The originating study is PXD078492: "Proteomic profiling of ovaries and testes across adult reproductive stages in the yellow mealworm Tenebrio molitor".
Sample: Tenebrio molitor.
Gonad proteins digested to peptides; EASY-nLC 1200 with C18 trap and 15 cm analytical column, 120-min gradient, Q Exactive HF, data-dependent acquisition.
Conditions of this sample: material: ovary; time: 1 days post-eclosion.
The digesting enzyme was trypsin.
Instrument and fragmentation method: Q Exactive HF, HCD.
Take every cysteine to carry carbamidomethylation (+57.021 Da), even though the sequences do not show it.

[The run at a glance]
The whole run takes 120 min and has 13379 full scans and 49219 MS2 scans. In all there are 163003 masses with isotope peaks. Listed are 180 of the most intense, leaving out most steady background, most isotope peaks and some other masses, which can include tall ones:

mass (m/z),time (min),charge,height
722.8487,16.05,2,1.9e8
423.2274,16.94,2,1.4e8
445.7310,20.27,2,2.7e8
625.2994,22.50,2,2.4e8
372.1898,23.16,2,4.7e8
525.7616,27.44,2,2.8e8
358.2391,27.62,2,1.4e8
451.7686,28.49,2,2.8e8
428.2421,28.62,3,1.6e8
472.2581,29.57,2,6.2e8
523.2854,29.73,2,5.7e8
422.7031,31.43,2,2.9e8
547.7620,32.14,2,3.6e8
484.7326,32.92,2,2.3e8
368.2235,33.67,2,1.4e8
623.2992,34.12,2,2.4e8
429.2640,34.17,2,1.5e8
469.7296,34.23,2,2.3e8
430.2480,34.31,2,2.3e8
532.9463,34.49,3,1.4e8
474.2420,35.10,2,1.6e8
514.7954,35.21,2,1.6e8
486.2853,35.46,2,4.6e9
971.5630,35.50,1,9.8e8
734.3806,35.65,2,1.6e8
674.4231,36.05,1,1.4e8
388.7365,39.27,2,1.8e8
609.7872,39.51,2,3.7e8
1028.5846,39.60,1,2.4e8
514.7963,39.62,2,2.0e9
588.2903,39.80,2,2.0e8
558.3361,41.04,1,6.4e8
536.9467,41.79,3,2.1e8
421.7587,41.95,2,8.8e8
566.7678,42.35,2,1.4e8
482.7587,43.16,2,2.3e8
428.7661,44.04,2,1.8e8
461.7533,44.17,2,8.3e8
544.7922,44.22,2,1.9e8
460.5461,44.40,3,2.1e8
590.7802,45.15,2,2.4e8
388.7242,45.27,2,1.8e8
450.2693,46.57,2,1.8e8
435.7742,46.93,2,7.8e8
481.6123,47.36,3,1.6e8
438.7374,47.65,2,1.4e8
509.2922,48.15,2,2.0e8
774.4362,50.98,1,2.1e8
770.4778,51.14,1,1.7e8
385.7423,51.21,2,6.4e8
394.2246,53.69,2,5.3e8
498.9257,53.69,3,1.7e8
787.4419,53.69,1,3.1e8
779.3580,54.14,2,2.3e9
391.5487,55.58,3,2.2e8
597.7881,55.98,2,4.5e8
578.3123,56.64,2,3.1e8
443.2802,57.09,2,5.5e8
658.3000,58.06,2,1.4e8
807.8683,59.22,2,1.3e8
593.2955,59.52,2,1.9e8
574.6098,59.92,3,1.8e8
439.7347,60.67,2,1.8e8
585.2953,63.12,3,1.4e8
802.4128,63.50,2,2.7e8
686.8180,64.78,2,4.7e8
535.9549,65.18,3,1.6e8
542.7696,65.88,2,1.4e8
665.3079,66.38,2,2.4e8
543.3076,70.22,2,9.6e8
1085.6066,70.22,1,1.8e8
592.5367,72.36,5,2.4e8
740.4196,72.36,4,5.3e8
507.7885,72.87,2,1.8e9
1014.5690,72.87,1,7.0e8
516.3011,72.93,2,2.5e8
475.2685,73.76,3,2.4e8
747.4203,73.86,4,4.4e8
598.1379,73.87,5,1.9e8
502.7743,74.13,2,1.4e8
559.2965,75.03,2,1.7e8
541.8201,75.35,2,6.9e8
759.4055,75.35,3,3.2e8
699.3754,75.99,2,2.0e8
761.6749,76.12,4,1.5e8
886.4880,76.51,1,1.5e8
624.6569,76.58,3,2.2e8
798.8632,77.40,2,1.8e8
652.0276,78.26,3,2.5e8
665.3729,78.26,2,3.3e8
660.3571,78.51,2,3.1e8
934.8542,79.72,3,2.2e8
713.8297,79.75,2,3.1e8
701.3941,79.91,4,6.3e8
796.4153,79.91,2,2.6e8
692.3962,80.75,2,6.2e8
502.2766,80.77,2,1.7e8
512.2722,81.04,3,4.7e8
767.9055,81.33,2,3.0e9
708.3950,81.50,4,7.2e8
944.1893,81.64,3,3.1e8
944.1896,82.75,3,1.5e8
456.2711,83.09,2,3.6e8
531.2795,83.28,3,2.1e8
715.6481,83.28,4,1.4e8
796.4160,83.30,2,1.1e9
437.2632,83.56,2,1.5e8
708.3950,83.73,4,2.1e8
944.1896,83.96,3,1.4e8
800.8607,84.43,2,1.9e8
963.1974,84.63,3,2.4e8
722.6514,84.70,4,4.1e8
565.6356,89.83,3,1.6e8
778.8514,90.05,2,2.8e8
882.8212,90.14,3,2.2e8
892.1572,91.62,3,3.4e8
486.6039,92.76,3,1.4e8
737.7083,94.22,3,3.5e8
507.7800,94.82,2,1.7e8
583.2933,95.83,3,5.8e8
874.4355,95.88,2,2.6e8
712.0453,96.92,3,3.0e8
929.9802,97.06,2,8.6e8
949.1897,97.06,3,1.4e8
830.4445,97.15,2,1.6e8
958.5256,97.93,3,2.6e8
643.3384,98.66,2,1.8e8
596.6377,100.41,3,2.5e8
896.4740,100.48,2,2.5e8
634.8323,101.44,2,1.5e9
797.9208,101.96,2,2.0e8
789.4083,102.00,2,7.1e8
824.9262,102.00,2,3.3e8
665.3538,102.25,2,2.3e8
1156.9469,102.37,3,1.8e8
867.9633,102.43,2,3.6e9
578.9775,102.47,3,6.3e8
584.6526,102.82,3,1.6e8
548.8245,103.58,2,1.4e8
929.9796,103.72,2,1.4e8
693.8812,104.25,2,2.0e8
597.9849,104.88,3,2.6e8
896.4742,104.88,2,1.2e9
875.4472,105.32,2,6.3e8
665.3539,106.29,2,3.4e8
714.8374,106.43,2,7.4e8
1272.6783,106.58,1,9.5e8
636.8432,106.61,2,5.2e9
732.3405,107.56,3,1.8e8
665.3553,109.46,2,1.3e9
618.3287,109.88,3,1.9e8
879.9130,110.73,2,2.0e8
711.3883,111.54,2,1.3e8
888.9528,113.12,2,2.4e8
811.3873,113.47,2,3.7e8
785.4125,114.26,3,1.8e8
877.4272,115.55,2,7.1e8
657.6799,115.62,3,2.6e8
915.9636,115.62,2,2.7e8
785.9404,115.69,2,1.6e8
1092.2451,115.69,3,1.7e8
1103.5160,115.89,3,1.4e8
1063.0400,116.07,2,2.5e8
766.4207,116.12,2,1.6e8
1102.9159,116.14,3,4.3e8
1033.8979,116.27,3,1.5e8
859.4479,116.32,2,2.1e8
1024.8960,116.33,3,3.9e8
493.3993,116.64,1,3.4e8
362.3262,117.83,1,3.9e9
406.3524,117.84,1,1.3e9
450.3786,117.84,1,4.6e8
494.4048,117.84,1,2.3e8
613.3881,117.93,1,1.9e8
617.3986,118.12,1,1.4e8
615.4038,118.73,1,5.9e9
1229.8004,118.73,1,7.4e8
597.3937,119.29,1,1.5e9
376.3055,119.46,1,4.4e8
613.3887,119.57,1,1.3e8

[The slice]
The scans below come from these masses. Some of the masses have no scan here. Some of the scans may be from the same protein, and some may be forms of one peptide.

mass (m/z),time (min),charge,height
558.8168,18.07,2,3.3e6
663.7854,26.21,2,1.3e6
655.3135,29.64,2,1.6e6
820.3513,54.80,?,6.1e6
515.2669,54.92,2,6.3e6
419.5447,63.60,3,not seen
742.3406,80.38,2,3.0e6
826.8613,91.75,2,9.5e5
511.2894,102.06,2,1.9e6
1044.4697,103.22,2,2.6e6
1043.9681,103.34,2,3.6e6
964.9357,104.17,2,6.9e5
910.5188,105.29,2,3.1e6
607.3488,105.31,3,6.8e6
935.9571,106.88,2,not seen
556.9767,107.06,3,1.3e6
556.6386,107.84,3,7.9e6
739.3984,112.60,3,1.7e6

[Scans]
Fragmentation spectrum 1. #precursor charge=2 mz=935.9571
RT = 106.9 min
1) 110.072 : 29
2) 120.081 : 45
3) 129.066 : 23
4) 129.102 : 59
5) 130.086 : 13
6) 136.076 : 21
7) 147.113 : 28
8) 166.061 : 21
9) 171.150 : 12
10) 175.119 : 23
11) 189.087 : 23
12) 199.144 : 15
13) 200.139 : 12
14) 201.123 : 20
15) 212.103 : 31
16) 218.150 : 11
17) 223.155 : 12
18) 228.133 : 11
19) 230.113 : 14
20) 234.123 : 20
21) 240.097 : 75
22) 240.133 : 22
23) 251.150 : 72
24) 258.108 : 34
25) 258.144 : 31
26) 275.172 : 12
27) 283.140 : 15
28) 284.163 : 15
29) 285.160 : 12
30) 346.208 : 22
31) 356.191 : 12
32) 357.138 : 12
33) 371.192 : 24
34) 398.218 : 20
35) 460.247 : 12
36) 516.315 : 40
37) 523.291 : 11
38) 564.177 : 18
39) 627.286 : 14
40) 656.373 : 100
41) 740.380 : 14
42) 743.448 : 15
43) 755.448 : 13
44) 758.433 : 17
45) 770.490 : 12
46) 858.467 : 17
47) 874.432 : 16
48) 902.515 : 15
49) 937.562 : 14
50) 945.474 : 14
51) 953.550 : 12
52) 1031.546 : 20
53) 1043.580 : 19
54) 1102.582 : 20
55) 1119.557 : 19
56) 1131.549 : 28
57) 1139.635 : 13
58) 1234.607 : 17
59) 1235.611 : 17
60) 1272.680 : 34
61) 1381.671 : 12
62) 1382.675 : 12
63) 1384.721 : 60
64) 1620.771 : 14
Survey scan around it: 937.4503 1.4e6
Possible sequences:
* TSIDAFDNFDNIGLAQK with an M+2 precursor | 99%
Source protein: Uridine diphosphate glucose pyrophosphatase NUDT14 (GEV33_002899, A0A8J6LP06)
Interpreted peaks: y1 147.11; y2 275.17; y3 346.21; y5 516.32; y7 743.45; y8 858.47; y11 1234.61; y12 1381.67; b2 189.09; y1-H2O 129.10; y1-NH3 130.09; y2-NH3 258.14; b3-H2O 284.16; imm F 120.08; y11 iso1 1235.61; y12 iso1 1382.68

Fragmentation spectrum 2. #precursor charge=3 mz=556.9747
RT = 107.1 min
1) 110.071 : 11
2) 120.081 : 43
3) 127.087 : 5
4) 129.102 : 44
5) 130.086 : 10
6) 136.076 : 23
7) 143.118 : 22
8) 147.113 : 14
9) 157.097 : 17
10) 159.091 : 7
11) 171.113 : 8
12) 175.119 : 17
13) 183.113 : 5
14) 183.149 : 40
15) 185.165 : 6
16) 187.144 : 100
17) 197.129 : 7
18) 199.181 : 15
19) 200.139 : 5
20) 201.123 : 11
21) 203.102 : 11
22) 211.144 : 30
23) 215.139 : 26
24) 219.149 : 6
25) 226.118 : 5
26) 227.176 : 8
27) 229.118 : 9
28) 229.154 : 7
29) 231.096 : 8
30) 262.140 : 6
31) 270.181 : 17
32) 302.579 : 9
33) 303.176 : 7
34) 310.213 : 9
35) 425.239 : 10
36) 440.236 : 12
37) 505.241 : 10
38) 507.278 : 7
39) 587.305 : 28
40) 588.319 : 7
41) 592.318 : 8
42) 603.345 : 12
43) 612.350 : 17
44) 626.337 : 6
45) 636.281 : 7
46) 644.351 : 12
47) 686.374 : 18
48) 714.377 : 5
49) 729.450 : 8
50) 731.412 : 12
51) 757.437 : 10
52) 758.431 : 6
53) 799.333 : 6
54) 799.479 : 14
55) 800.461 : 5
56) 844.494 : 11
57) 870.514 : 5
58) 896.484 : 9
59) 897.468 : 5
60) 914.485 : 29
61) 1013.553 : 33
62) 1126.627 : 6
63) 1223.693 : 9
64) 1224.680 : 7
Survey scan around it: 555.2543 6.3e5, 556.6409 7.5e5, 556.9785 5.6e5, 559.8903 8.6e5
Possible sequences:
* TLTEPIVDLVFHQR with an M+1 precursor | 99%
Source protein: Coronin (GEV33_008154, A0A8J6HI18)
Interpreted peaks: y1 175.12; y2 303.18; y3 440.24; y4 587.31; y5 686.37; y7 914.49; y8 1013.55; y8²⁺ 507.28; y9 1126.63; y10 1223.69; y10²⁺ 612.35; b2 215.14; y10-H2O²⁺ 603.35; b2-H2O 197.13; a2 187.14; int. PI-CO 183.15; int. DL-CO 201.12; int. TE-CO 203.10; int. PI 211.14; int. DL 229.12; int. TE 231.10; int. PIV 310.21; int. PIVD 425.24; imm H 110.07; imm F 120.08

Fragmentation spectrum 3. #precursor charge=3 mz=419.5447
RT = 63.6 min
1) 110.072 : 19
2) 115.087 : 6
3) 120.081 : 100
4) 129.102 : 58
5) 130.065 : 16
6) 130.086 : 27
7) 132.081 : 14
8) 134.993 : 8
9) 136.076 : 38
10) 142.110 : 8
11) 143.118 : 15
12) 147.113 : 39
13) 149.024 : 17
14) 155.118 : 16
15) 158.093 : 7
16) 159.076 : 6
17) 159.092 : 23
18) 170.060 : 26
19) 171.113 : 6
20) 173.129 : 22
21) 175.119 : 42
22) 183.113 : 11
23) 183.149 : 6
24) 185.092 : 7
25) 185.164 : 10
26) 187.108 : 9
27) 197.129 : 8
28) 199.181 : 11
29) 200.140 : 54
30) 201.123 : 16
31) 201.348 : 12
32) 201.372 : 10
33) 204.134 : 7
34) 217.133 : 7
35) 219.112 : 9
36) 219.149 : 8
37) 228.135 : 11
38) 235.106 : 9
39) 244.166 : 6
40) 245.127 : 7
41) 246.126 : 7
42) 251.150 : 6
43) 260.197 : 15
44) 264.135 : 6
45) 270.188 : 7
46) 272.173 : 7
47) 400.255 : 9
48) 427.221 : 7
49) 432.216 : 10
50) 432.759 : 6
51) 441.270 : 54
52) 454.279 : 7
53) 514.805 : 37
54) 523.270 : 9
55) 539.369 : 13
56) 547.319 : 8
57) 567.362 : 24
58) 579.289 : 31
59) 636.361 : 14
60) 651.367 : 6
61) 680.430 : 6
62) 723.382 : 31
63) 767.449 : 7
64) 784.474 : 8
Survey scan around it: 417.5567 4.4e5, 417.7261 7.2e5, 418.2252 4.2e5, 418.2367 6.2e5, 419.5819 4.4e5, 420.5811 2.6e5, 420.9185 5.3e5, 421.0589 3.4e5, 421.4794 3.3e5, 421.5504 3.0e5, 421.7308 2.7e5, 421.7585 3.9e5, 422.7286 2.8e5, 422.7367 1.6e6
Possible sequences: unidentified

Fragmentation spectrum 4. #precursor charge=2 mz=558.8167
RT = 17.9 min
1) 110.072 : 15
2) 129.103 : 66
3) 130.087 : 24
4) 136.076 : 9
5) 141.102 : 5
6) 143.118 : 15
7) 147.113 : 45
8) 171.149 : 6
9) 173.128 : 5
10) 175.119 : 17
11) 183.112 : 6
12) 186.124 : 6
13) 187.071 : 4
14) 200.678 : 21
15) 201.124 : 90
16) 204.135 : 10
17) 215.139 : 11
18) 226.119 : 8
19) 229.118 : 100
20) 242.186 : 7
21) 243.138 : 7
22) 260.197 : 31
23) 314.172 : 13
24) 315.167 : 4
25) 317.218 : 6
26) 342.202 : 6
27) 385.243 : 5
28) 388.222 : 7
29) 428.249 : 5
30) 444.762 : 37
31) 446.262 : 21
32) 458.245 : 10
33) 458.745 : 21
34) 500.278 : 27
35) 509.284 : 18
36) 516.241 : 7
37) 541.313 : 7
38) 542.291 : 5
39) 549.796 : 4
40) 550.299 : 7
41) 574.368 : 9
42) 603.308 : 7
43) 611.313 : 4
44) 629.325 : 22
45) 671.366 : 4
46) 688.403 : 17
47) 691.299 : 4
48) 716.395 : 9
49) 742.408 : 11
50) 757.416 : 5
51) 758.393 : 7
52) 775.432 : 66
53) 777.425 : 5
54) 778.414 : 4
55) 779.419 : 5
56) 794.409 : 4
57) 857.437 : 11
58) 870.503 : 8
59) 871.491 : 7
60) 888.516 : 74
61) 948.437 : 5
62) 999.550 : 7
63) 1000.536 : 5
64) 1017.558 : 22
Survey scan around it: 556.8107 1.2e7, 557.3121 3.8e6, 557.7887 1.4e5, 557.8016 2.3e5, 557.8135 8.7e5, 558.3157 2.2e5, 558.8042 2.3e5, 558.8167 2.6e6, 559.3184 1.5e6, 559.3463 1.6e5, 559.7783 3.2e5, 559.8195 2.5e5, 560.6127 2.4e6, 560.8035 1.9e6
Possible sequences:
* VELSKNEAVK | 60%
* VESLKNEAVK | 15%
* anything else | 25%
Interpreted peaks (top candidate): y1 147.11; y3 317.22; y4 446.26; y6 688.40; y7 775.43; y7²⁺ 388.22; y8 888.52; y8²⁺ 444.76; y9 1017.56; y9²⁺ 509.28; b2 229.12; b3 342.20; b6 671.37; y1-H2O 129.10; y1-NH3 130.09; y4-H2O 428.25; y5-H2O 542.29; y7-H2O 757.42; y8-H2O 870.50; y8-NH3 871.49; y9-H2O 999.55; y9-NH3 1000.54; y9-H2O²⁺ 500.28; a2 201.12; p-NH3²⁺ 550.30

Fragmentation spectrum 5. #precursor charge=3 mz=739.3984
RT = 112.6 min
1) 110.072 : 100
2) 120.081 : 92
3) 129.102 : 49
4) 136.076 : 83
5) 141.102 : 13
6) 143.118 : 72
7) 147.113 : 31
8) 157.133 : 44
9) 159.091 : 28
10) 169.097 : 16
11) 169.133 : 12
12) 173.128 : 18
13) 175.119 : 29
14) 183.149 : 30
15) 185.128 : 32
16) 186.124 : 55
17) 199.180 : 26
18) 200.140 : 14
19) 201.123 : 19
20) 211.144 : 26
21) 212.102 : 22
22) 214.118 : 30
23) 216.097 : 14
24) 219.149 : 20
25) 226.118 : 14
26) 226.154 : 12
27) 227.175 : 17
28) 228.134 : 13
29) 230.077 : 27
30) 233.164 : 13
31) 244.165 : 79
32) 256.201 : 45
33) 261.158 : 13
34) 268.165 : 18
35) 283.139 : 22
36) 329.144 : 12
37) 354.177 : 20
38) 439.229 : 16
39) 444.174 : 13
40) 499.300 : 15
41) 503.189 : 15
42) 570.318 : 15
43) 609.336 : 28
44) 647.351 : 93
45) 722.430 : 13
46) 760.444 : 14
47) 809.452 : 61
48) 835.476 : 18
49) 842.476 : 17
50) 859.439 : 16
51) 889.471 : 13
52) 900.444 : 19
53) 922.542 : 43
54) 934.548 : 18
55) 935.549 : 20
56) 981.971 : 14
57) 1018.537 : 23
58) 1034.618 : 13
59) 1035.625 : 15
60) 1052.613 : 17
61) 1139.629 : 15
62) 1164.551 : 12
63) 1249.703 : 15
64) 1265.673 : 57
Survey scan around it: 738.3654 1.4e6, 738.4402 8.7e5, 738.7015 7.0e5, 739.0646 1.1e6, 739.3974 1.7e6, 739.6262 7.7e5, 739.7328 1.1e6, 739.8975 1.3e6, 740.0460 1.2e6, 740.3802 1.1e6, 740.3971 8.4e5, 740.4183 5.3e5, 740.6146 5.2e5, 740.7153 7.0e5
Possible sequences:
* LATVSLTHNFLEEIPANAFK with an M+1 precursor | 90%
Source protein: Uncharacterized protein (GEV33_005209, A0A8J6LFS4)
Interpreted peaks: y1 147.11; y6 647.35; y7 760.44; y8 889.47; y9 1018.54; b2 185.13; y1-H2O 129.10; b3-H2O 268.17; a2 157.13; int. PAN 283.14; int. PANA 354.18; int. SLTH 439.23; imm H 110.07; imm F 120.08

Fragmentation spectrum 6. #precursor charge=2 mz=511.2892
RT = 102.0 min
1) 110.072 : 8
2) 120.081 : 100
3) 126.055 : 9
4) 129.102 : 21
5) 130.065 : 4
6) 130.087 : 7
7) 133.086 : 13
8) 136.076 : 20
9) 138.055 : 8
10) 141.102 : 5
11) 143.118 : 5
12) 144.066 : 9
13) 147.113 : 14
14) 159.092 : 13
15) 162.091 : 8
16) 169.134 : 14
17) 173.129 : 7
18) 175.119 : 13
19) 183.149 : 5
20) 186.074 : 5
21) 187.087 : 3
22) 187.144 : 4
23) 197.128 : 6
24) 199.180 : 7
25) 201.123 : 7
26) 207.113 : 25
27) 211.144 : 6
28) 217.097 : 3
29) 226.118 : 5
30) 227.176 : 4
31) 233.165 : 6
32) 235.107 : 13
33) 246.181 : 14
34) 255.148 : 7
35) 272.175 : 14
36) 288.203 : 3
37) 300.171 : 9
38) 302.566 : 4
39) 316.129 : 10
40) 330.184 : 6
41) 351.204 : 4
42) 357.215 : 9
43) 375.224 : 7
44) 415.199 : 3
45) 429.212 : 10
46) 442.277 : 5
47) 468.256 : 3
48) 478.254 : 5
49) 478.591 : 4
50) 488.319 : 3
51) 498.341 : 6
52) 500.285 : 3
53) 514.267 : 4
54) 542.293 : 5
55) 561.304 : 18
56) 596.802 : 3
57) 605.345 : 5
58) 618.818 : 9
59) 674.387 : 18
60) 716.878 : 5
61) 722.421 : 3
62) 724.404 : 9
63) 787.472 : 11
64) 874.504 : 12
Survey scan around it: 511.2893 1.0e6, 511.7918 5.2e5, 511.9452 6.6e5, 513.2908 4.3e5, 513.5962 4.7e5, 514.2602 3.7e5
Possible sequences:
* FSILWEVK | 99%
Source protein: Uncharacterized protein (GEV33_005209, A0A8J6LFS4)
Interpreted peaks: y1 147.11; y2 246.18; y3 375.22; y4 561.30; y5 674.39; y6 787.47; y7 874.50; b2 235.11; y1-H2O 129.10; y1-NH3 130.09; y3-H2O 357.22; b2-H2O 217.10; b3-H2O 330.18; a2 207.11; int. SI-CO 173.13; int. IL-CO 199.18; int. SI 201.12; int. IL 227.18; int. LW-CO 272.18; int. LW 300.17; int. WE 316.13; int. WEV 415.20; int. LWE 429.21; int. SILW 500.29; imm F 120.08; imm W 159.09

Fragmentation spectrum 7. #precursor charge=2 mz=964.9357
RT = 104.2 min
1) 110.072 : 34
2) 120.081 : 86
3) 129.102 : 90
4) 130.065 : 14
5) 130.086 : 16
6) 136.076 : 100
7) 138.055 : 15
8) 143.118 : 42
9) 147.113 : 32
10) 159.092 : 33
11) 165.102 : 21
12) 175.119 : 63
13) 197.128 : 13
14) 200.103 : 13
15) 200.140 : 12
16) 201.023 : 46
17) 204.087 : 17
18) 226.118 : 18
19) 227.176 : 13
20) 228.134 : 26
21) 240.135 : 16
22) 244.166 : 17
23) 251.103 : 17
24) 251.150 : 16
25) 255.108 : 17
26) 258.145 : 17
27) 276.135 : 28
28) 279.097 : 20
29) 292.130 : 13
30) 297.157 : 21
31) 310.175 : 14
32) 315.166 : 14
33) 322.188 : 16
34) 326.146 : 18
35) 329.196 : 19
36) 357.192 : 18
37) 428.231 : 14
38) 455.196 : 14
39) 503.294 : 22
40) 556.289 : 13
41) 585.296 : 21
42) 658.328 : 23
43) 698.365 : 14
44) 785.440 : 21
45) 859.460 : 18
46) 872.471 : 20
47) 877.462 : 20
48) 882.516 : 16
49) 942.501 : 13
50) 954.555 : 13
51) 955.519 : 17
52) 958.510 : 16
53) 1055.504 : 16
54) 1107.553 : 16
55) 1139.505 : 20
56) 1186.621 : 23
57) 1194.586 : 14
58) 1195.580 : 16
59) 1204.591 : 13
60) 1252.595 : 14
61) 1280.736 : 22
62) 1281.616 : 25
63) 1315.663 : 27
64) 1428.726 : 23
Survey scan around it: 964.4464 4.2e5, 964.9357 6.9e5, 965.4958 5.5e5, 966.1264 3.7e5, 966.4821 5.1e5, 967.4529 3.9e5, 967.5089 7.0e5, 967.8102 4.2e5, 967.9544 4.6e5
Possible sequences: no confident match

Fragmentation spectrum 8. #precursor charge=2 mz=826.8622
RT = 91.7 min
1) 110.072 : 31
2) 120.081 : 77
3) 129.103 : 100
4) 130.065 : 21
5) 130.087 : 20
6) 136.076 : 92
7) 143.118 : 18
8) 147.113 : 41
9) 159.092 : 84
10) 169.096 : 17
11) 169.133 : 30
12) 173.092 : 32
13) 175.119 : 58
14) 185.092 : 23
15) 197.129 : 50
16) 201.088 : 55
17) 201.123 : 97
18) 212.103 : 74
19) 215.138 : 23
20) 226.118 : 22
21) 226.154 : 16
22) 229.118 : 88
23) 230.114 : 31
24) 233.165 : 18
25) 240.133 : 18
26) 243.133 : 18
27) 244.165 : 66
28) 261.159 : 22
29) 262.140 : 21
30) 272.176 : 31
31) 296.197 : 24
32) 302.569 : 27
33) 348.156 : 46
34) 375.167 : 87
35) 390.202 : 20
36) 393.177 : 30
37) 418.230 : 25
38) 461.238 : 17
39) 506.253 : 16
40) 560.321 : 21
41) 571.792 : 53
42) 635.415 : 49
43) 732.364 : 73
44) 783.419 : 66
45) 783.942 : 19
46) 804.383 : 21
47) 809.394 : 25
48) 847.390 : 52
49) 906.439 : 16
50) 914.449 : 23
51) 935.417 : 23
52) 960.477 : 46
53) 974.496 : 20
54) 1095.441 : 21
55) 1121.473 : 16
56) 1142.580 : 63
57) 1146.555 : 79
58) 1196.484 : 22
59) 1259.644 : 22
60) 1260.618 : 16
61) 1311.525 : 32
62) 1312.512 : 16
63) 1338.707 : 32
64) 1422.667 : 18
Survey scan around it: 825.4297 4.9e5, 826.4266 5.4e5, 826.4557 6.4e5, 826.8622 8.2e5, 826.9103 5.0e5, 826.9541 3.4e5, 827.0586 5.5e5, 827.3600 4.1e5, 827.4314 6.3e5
Possible sequences:
* DLLDTCCDELGVDK | 99%
Source protein: Uncharacterized protein (GEV33_007229, A0A8J6HK69)
Interpreted peaks: y1 147.11; y2 262.14; y4 418.23; y8 935.42; y9 1095.44; y10 1196.48; y11 1311.53; b2 229.12; y1-H2O 129.10; y1-NH3 130.09; a2 201.12

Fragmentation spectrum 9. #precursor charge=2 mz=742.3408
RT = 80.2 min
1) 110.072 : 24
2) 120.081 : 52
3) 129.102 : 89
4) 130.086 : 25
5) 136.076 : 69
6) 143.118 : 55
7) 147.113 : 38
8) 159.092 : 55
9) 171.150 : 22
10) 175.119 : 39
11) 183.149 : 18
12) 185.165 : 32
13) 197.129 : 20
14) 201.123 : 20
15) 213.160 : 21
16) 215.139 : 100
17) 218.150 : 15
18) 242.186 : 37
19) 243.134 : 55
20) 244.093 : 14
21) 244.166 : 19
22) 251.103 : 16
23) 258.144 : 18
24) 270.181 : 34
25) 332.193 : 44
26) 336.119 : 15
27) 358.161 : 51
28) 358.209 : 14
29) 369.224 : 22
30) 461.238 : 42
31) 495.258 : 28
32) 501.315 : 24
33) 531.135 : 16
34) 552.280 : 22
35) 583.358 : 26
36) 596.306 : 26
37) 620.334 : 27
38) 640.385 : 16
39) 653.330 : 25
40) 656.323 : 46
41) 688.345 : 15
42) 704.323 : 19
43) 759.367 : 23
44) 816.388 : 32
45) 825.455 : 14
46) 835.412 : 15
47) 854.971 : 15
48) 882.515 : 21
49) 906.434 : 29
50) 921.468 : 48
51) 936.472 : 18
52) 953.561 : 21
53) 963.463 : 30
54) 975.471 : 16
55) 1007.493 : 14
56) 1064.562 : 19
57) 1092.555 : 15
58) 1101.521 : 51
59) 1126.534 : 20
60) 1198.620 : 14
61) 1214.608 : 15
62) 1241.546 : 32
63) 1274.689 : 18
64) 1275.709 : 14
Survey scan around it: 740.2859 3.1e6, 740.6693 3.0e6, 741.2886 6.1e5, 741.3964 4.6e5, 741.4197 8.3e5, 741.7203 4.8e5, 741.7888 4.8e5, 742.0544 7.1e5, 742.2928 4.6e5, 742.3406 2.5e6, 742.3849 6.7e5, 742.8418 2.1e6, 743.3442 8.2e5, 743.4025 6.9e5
Possible sequences:
* SSWDATFCAVNPK with an M+1 precursor | 90%
Source protein: Coronin (GEV33_008154, A0A8J6HI18)
Interpreted peaks: y1 147.11; y2 244.17; y3 358.21; y6 688.35; y7 835.41; y9 1007.49; y1-H2O 129.10; y1-NH3 130.09; imm F 120.08; imm W 159.09

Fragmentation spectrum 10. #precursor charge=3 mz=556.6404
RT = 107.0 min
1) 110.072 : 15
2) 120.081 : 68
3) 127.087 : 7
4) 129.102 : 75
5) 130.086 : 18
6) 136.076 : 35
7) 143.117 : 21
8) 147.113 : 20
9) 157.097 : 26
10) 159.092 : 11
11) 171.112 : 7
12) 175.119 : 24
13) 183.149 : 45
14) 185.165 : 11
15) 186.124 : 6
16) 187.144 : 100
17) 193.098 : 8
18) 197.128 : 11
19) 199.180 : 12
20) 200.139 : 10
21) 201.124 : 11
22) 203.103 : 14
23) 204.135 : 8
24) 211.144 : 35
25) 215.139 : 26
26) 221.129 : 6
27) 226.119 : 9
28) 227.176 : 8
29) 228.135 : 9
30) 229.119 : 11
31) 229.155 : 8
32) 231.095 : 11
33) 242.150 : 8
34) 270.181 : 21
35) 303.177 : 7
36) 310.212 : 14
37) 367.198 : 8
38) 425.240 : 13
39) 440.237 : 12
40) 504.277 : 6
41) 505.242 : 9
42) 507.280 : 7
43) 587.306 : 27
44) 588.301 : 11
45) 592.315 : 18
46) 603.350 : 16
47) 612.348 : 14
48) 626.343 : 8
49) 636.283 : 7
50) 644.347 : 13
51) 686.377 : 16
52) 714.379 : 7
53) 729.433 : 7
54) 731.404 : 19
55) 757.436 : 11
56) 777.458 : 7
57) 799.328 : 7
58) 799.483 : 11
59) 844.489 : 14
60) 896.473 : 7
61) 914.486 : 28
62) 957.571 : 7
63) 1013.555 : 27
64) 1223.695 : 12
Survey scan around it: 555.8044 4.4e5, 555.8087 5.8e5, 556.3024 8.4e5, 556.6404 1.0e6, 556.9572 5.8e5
Possible sequences:
* TLTEPIVDLVFHQR | 99%
Source protein: Coronin (GEV33_008154, A0A8J6HI18)
Interpreted peaks: y1 175.12; y2 303.18; y3 440.24; y4 587.31; y5 686.38; y7 914.49; y8 1013.56; y8²⁺ 507.28; y10 1223.70; y10²⁺ 612.35; b2 215.14; y7-H2O 896.47; y10-H2O²⁺ 603.35; b2-H2O 197.13; a2 187.14; int. PIV 310.21; int. PIVD 425.24; imm H 110.07; imm F 120.08

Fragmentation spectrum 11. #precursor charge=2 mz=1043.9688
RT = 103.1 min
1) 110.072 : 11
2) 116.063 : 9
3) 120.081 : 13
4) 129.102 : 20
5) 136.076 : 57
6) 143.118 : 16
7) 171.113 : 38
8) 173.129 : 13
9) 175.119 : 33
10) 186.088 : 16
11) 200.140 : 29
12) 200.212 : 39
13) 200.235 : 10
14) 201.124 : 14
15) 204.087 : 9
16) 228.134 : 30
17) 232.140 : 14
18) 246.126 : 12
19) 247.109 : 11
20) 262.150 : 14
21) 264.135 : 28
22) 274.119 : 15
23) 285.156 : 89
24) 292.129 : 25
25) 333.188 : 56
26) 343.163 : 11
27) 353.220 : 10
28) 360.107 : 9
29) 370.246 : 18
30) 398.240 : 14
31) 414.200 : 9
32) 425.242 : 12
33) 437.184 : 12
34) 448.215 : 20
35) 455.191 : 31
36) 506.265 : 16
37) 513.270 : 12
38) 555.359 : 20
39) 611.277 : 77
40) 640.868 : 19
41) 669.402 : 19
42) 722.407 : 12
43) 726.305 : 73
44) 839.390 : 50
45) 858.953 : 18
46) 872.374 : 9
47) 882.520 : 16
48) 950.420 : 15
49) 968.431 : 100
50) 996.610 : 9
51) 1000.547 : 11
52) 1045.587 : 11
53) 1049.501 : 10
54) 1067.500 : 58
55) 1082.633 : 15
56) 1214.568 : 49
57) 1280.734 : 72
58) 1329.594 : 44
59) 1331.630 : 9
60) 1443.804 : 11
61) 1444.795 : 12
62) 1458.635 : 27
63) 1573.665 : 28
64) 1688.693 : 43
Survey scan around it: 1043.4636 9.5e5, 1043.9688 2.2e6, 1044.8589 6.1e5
Possible sequences:
* VANLDDEDFVEIDYDASR with an M+1 precursor | 99%
Source protein: Uncharacterized protein (GEV33_007229, A0A8J6HK69)
Interpreted peaks: y1 175.12; y2 262.15; y3 333.19; y4 448.22; y5 611.28; y6 726.31; y7 839.39; y8 968.43; y9 1067.50; y10 1214.57; y11 1329.59; y12 1458.64; y13 1573.67; y14 1688.69; b2 171.11; b3 285.16; b4 398.24; b5 513.27; y8-H2O 950.42; a2 143.12; a4 370.25; int. AN 186.09; int. NL-CO 200.14; int. NL 228.13; int. NLD 343.16; int. DDE 360.11; int. ANLD 414.20; imm F 120.08; imm Y 136.08

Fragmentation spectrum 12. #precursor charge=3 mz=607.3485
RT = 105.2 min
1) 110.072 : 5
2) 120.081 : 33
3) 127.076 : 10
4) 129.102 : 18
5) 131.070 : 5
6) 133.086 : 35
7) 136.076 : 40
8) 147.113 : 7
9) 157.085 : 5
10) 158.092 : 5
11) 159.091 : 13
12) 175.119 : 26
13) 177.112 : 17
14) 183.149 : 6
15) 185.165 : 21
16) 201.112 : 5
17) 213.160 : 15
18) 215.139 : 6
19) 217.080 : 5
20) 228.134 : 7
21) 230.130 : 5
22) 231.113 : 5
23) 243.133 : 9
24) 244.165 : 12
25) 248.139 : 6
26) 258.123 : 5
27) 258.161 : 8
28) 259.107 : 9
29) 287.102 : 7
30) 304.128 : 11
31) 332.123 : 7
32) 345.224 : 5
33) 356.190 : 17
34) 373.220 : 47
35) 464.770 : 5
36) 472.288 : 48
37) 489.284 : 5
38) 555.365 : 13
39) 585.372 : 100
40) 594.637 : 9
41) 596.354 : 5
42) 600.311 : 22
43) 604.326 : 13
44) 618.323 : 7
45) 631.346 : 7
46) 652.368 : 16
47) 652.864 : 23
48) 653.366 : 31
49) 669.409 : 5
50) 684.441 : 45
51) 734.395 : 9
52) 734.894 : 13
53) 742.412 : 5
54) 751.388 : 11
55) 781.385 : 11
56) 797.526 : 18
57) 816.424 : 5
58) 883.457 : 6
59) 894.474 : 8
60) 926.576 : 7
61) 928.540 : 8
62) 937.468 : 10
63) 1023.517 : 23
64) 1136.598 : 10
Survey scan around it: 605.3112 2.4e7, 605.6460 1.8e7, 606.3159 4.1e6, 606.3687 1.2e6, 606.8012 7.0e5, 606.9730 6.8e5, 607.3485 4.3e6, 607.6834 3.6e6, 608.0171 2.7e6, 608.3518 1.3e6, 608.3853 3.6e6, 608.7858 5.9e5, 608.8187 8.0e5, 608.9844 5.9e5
Possible sequences:
* FNKVEYLELVIVPTR | 99%
Source protein: Uncharacterized protein (GEV33_007229, A0A8J6HK69)
Interpreted peaks: y1 175.12; y3 373.22; y4 472.29; y5 585.37; y6 684.44; y7 797.53; y8 926.58; b4 489.28; b5 618.32; b6 781.39; b7 894.47; b8 1023.52; b9 1136.60; y1-NH3 158.09; y3-NH3 356.19; y4-NH3²⁺ 228.13; b5-H2O 600.31; int. LV-CO 185.17; int. LV 213.16; int. LE-CO 215.14; int. LE 243.13; imm F 120.08; imm Y 136.08

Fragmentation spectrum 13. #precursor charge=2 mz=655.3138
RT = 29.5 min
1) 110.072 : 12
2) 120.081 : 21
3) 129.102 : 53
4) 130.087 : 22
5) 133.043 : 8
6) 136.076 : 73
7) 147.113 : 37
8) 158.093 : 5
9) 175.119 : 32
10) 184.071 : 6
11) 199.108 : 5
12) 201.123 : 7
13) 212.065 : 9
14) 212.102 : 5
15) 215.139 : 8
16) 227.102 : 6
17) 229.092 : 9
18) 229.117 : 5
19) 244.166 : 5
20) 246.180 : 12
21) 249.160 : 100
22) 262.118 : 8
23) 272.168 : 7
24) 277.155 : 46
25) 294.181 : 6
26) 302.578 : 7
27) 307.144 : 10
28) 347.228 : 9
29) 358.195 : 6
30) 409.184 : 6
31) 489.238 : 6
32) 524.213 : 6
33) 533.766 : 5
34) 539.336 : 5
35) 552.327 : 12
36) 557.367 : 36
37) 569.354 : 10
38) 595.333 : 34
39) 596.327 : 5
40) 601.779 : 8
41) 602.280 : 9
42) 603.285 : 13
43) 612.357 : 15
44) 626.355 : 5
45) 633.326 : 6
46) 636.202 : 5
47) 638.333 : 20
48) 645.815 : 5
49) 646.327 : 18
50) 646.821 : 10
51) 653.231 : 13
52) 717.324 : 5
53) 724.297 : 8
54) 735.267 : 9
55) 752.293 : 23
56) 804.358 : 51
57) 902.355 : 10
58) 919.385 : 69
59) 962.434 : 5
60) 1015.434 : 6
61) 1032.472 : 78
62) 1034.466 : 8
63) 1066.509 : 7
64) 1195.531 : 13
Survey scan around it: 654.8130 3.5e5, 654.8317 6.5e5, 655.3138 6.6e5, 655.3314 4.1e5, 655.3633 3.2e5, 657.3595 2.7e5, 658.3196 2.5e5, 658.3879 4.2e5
Possible sequences:
* IYIDSNNNAER with an M+1 precursor | 99%
Source protein: Uridine diphosphate glucose pyrophosphatase NUDT14 (GEV33_002899, A0A8J6LP06)
Interpreted peaks: y1 175.12; y4 489.24; y5 603.29; y6 717.32; y7 804.36; y8 919.39; y9 1032.47; y10 1195.53; b2 277.16; y1-NH3 158.09; y8-NH3 902.36; y9-NH3 1015.43; a2 249.16; int. ID-CO 201.12; int. NN 229.09; int. ID 229.12; imm Y 136.08

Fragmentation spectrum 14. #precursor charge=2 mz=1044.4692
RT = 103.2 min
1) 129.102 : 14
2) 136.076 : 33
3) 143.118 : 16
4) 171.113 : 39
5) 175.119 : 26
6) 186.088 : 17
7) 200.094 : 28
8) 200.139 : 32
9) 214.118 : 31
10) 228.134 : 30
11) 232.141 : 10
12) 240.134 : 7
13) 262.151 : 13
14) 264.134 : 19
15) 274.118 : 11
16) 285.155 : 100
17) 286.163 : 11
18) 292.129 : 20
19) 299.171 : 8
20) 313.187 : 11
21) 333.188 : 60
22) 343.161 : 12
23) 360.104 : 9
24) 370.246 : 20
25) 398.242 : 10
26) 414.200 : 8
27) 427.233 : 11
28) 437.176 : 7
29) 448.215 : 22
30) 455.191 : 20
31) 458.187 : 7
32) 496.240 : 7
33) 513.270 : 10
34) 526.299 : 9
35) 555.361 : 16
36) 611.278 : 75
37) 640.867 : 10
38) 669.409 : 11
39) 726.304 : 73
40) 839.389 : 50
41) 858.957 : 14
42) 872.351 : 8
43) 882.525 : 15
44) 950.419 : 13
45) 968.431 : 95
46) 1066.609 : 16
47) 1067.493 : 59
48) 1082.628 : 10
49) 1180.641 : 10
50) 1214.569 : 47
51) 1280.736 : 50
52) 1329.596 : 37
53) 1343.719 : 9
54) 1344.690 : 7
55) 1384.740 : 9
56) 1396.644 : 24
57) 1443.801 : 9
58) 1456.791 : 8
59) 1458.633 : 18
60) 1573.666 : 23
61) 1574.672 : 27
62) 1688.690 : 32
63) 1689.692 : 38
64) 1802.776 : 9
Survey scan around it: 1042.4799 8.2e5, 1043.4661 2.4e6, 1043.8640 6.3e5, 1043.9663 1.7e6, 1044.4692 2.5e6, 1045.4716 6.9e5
Possible sequences:
* VANLDDEDFVEIDYDASR with an M+2 precursor | 99%
Source protein: Uncharacterized protein (GEV33_007229, A0A8J6HK69)
Interpreted peaks: y1 175.12; y2 262.15; y3 333.19; y4 448.22; y5 611.28; y6 726.30; y7 839.39; y8 968.43; y9 1067.49; y10 1214.57; y11 1329.60; y12 1458.63; y13 1573.67; y14 1688.69; b2 171.11; b3 285.16; b4 398.24; b5 513.27; y8-H2O 950.42; b5-NH3 496.24; a2 143.12; a4 370.25; int. AN 186.09; int. NL-CO 200.14; int. NL 228.13; int. ANL 299.17; int. NLD 343.16; int. DDE 360.10; int. ANLD 414.20; int. NLDD 458.19; imm Y 136.08; y13 iso1 1574.67; y14 iso1 1689.69

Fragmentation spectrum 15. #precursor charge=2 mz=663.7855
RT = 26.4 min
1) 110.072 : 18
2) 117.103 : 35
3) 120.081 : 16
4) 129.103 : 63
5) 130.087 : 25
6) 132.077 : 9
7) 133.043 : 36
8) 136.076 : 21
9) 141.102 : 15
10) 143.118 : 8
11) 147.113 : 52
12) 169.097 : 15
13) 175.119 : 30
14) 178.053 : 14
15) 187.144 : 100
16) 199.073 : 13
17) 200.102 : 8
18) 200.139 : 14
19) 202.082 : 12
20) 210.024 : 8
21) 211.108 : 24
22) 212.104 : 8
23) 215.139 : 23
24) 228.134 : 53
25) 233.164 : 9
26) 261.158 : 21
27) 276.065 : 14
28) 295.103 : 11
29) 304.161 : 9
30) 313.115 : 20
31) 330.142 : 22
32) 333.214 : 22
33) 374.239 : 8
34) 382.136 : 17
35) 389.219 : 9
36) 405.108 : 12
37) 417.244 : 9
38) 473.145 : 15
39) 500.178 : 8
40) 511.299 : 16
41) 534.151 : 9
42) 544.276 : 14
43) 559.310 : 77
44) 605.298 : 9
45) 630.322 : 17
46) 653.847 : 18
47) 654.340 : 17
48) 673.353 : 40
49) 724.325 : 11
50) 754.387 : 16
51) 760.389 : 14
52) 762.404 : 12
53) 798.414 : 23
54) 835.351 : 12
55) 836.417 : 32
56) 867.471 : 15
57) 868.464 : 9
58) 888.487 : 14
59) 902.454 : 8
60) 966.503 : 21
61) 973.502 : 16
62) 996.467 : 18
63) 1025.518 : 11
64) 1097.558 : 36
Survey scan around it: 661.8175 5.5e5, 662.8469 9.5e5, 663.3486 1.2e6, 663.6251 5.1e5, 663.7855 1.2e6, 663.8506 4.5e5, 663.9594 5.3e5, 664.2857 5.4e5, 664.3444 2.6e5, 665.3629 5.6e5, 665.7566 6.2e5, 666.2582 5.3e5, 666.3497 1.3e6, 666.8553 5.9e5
Possible sequences:
* ESNCYNPESVK | 99%
Source protein: Uridine diphosphate glucose pyrophosphatase NUDT14 (GEV33_002899, A0A8J6LP06)
Interpreted peaks: y1 147.11; y3 333.21; y5 559.31; y6 673.35; y7 836.42; y1-H2O 129.10; y1-NH3 130.09; b2-H2O 199.07; b3-H2O 313.12; b4-H2O 473.15; imm C(cam) 133.04; imm Y 136.08
Likely co-fragmented peptide: VQTELNEHLNK (2+, m/z 662.85): b2 228.13; y2 261.16; y3 374.24; y4 511.30; y6 754.39; y7 867.47; y9 1097.56

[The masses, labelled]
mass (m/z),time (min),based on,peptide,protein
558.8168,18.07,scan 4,VELSKNEAVK (uncertain),-
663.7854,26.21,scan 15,ESNCYNPESVK,Uridine diphosphate glucose pyrophosphatase NUDT14 (A0A8J6LP06)
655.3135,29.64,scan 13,IYIDSNNNAER with an M+1 precursor,Uridine diphosphate glucose pyrophosphatase NUDT14 (A0A8J6LP06)
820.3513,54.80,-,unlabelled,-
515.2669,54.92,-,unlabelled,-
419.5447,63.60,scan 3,unlabelled,-
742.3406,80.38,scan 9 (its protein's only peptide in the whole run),SSWDATFCAVNPK with an M+1 precursor,Coronin (A0A8J6HI18) (rests on one peptide)
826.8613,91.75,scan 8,DLLDTCCDELGVDK,Uncharacterized protein (A0A8J6HK69)
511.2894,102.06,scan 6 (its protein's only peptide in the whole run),FSILWEVK,Uncharacterized protein (A0A8J6LFS4) (rests on one peptide)
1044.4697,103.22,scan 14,VANLDDEDFVEIDYDASR with an M+2 precursor,Uncharacterized protein (A0A8J6HK69)
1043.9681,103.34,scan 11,VANLDDEDFVEIDYDASR with an M+1 precursor,Uncharacterized protein (A0A8J6HK69)
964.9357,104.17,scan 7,unlabelled,-
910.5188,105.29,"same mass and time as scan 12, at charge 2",FNKVEYLELVIVPTR,Uncharacterized protein (A0A8J6HK69)
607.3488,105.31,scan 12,FNKVEYLELVIVPTR,Uncharacterized protein (A0A8J6HK69)
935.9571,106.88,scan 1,TSIDAFDNFDNIGLAQK with an M+2 precursor,Uridine diphosphate glucose pyrophosphatase NUDT14 (A0A8J6LP06)
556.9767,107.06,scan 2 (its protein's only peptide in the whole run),TLTEPIVDLVFHQR with an M+1 precursor,Coronin (A0A8J6HI18) (rests on one peptide)
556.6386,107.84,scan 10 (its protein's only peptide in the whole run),TLTEPIVDLVFHQR,Coronin (A0A8J6HI18) (rests on one peptide)
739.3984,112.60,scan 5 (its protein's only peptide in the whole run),LATVSLTHNFLEEIPANAFK with an M+1 precursor,Uncharacterized protein (A0A8J6LFS4) (rests on one peptide)

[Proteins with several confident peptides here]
- Scans 1, 13 and 15: 3 peptides of Uridine diphosphate glucose pyrophosphatase NUDT14 (GEV33_002899, A0A8J6LP06). These scans cover residues 229-239, 361-371 and 961-977 of its 2188 residues.
- Scans 2, 9 and 10: 2 peptides of Coronin (GEV33_008154, A0A8J6HI18). These scans cover residues 33-45 and 119-132 of its 488 residues.
- Scans 5 and 6: 2 peptides of Uncharacterized protein (GEV33_005209, A0A8J6LFS4). These scans cover residues 58-65 and 167-186 of its 306 residues.
- Scans 8, 11, 12 and 14: 3 peptides of Uncharacterized protein (GEV33_007229, A0A8J6HK69). These scans cover residues 18-35, 40-53 and 76-90 of its 99 residues.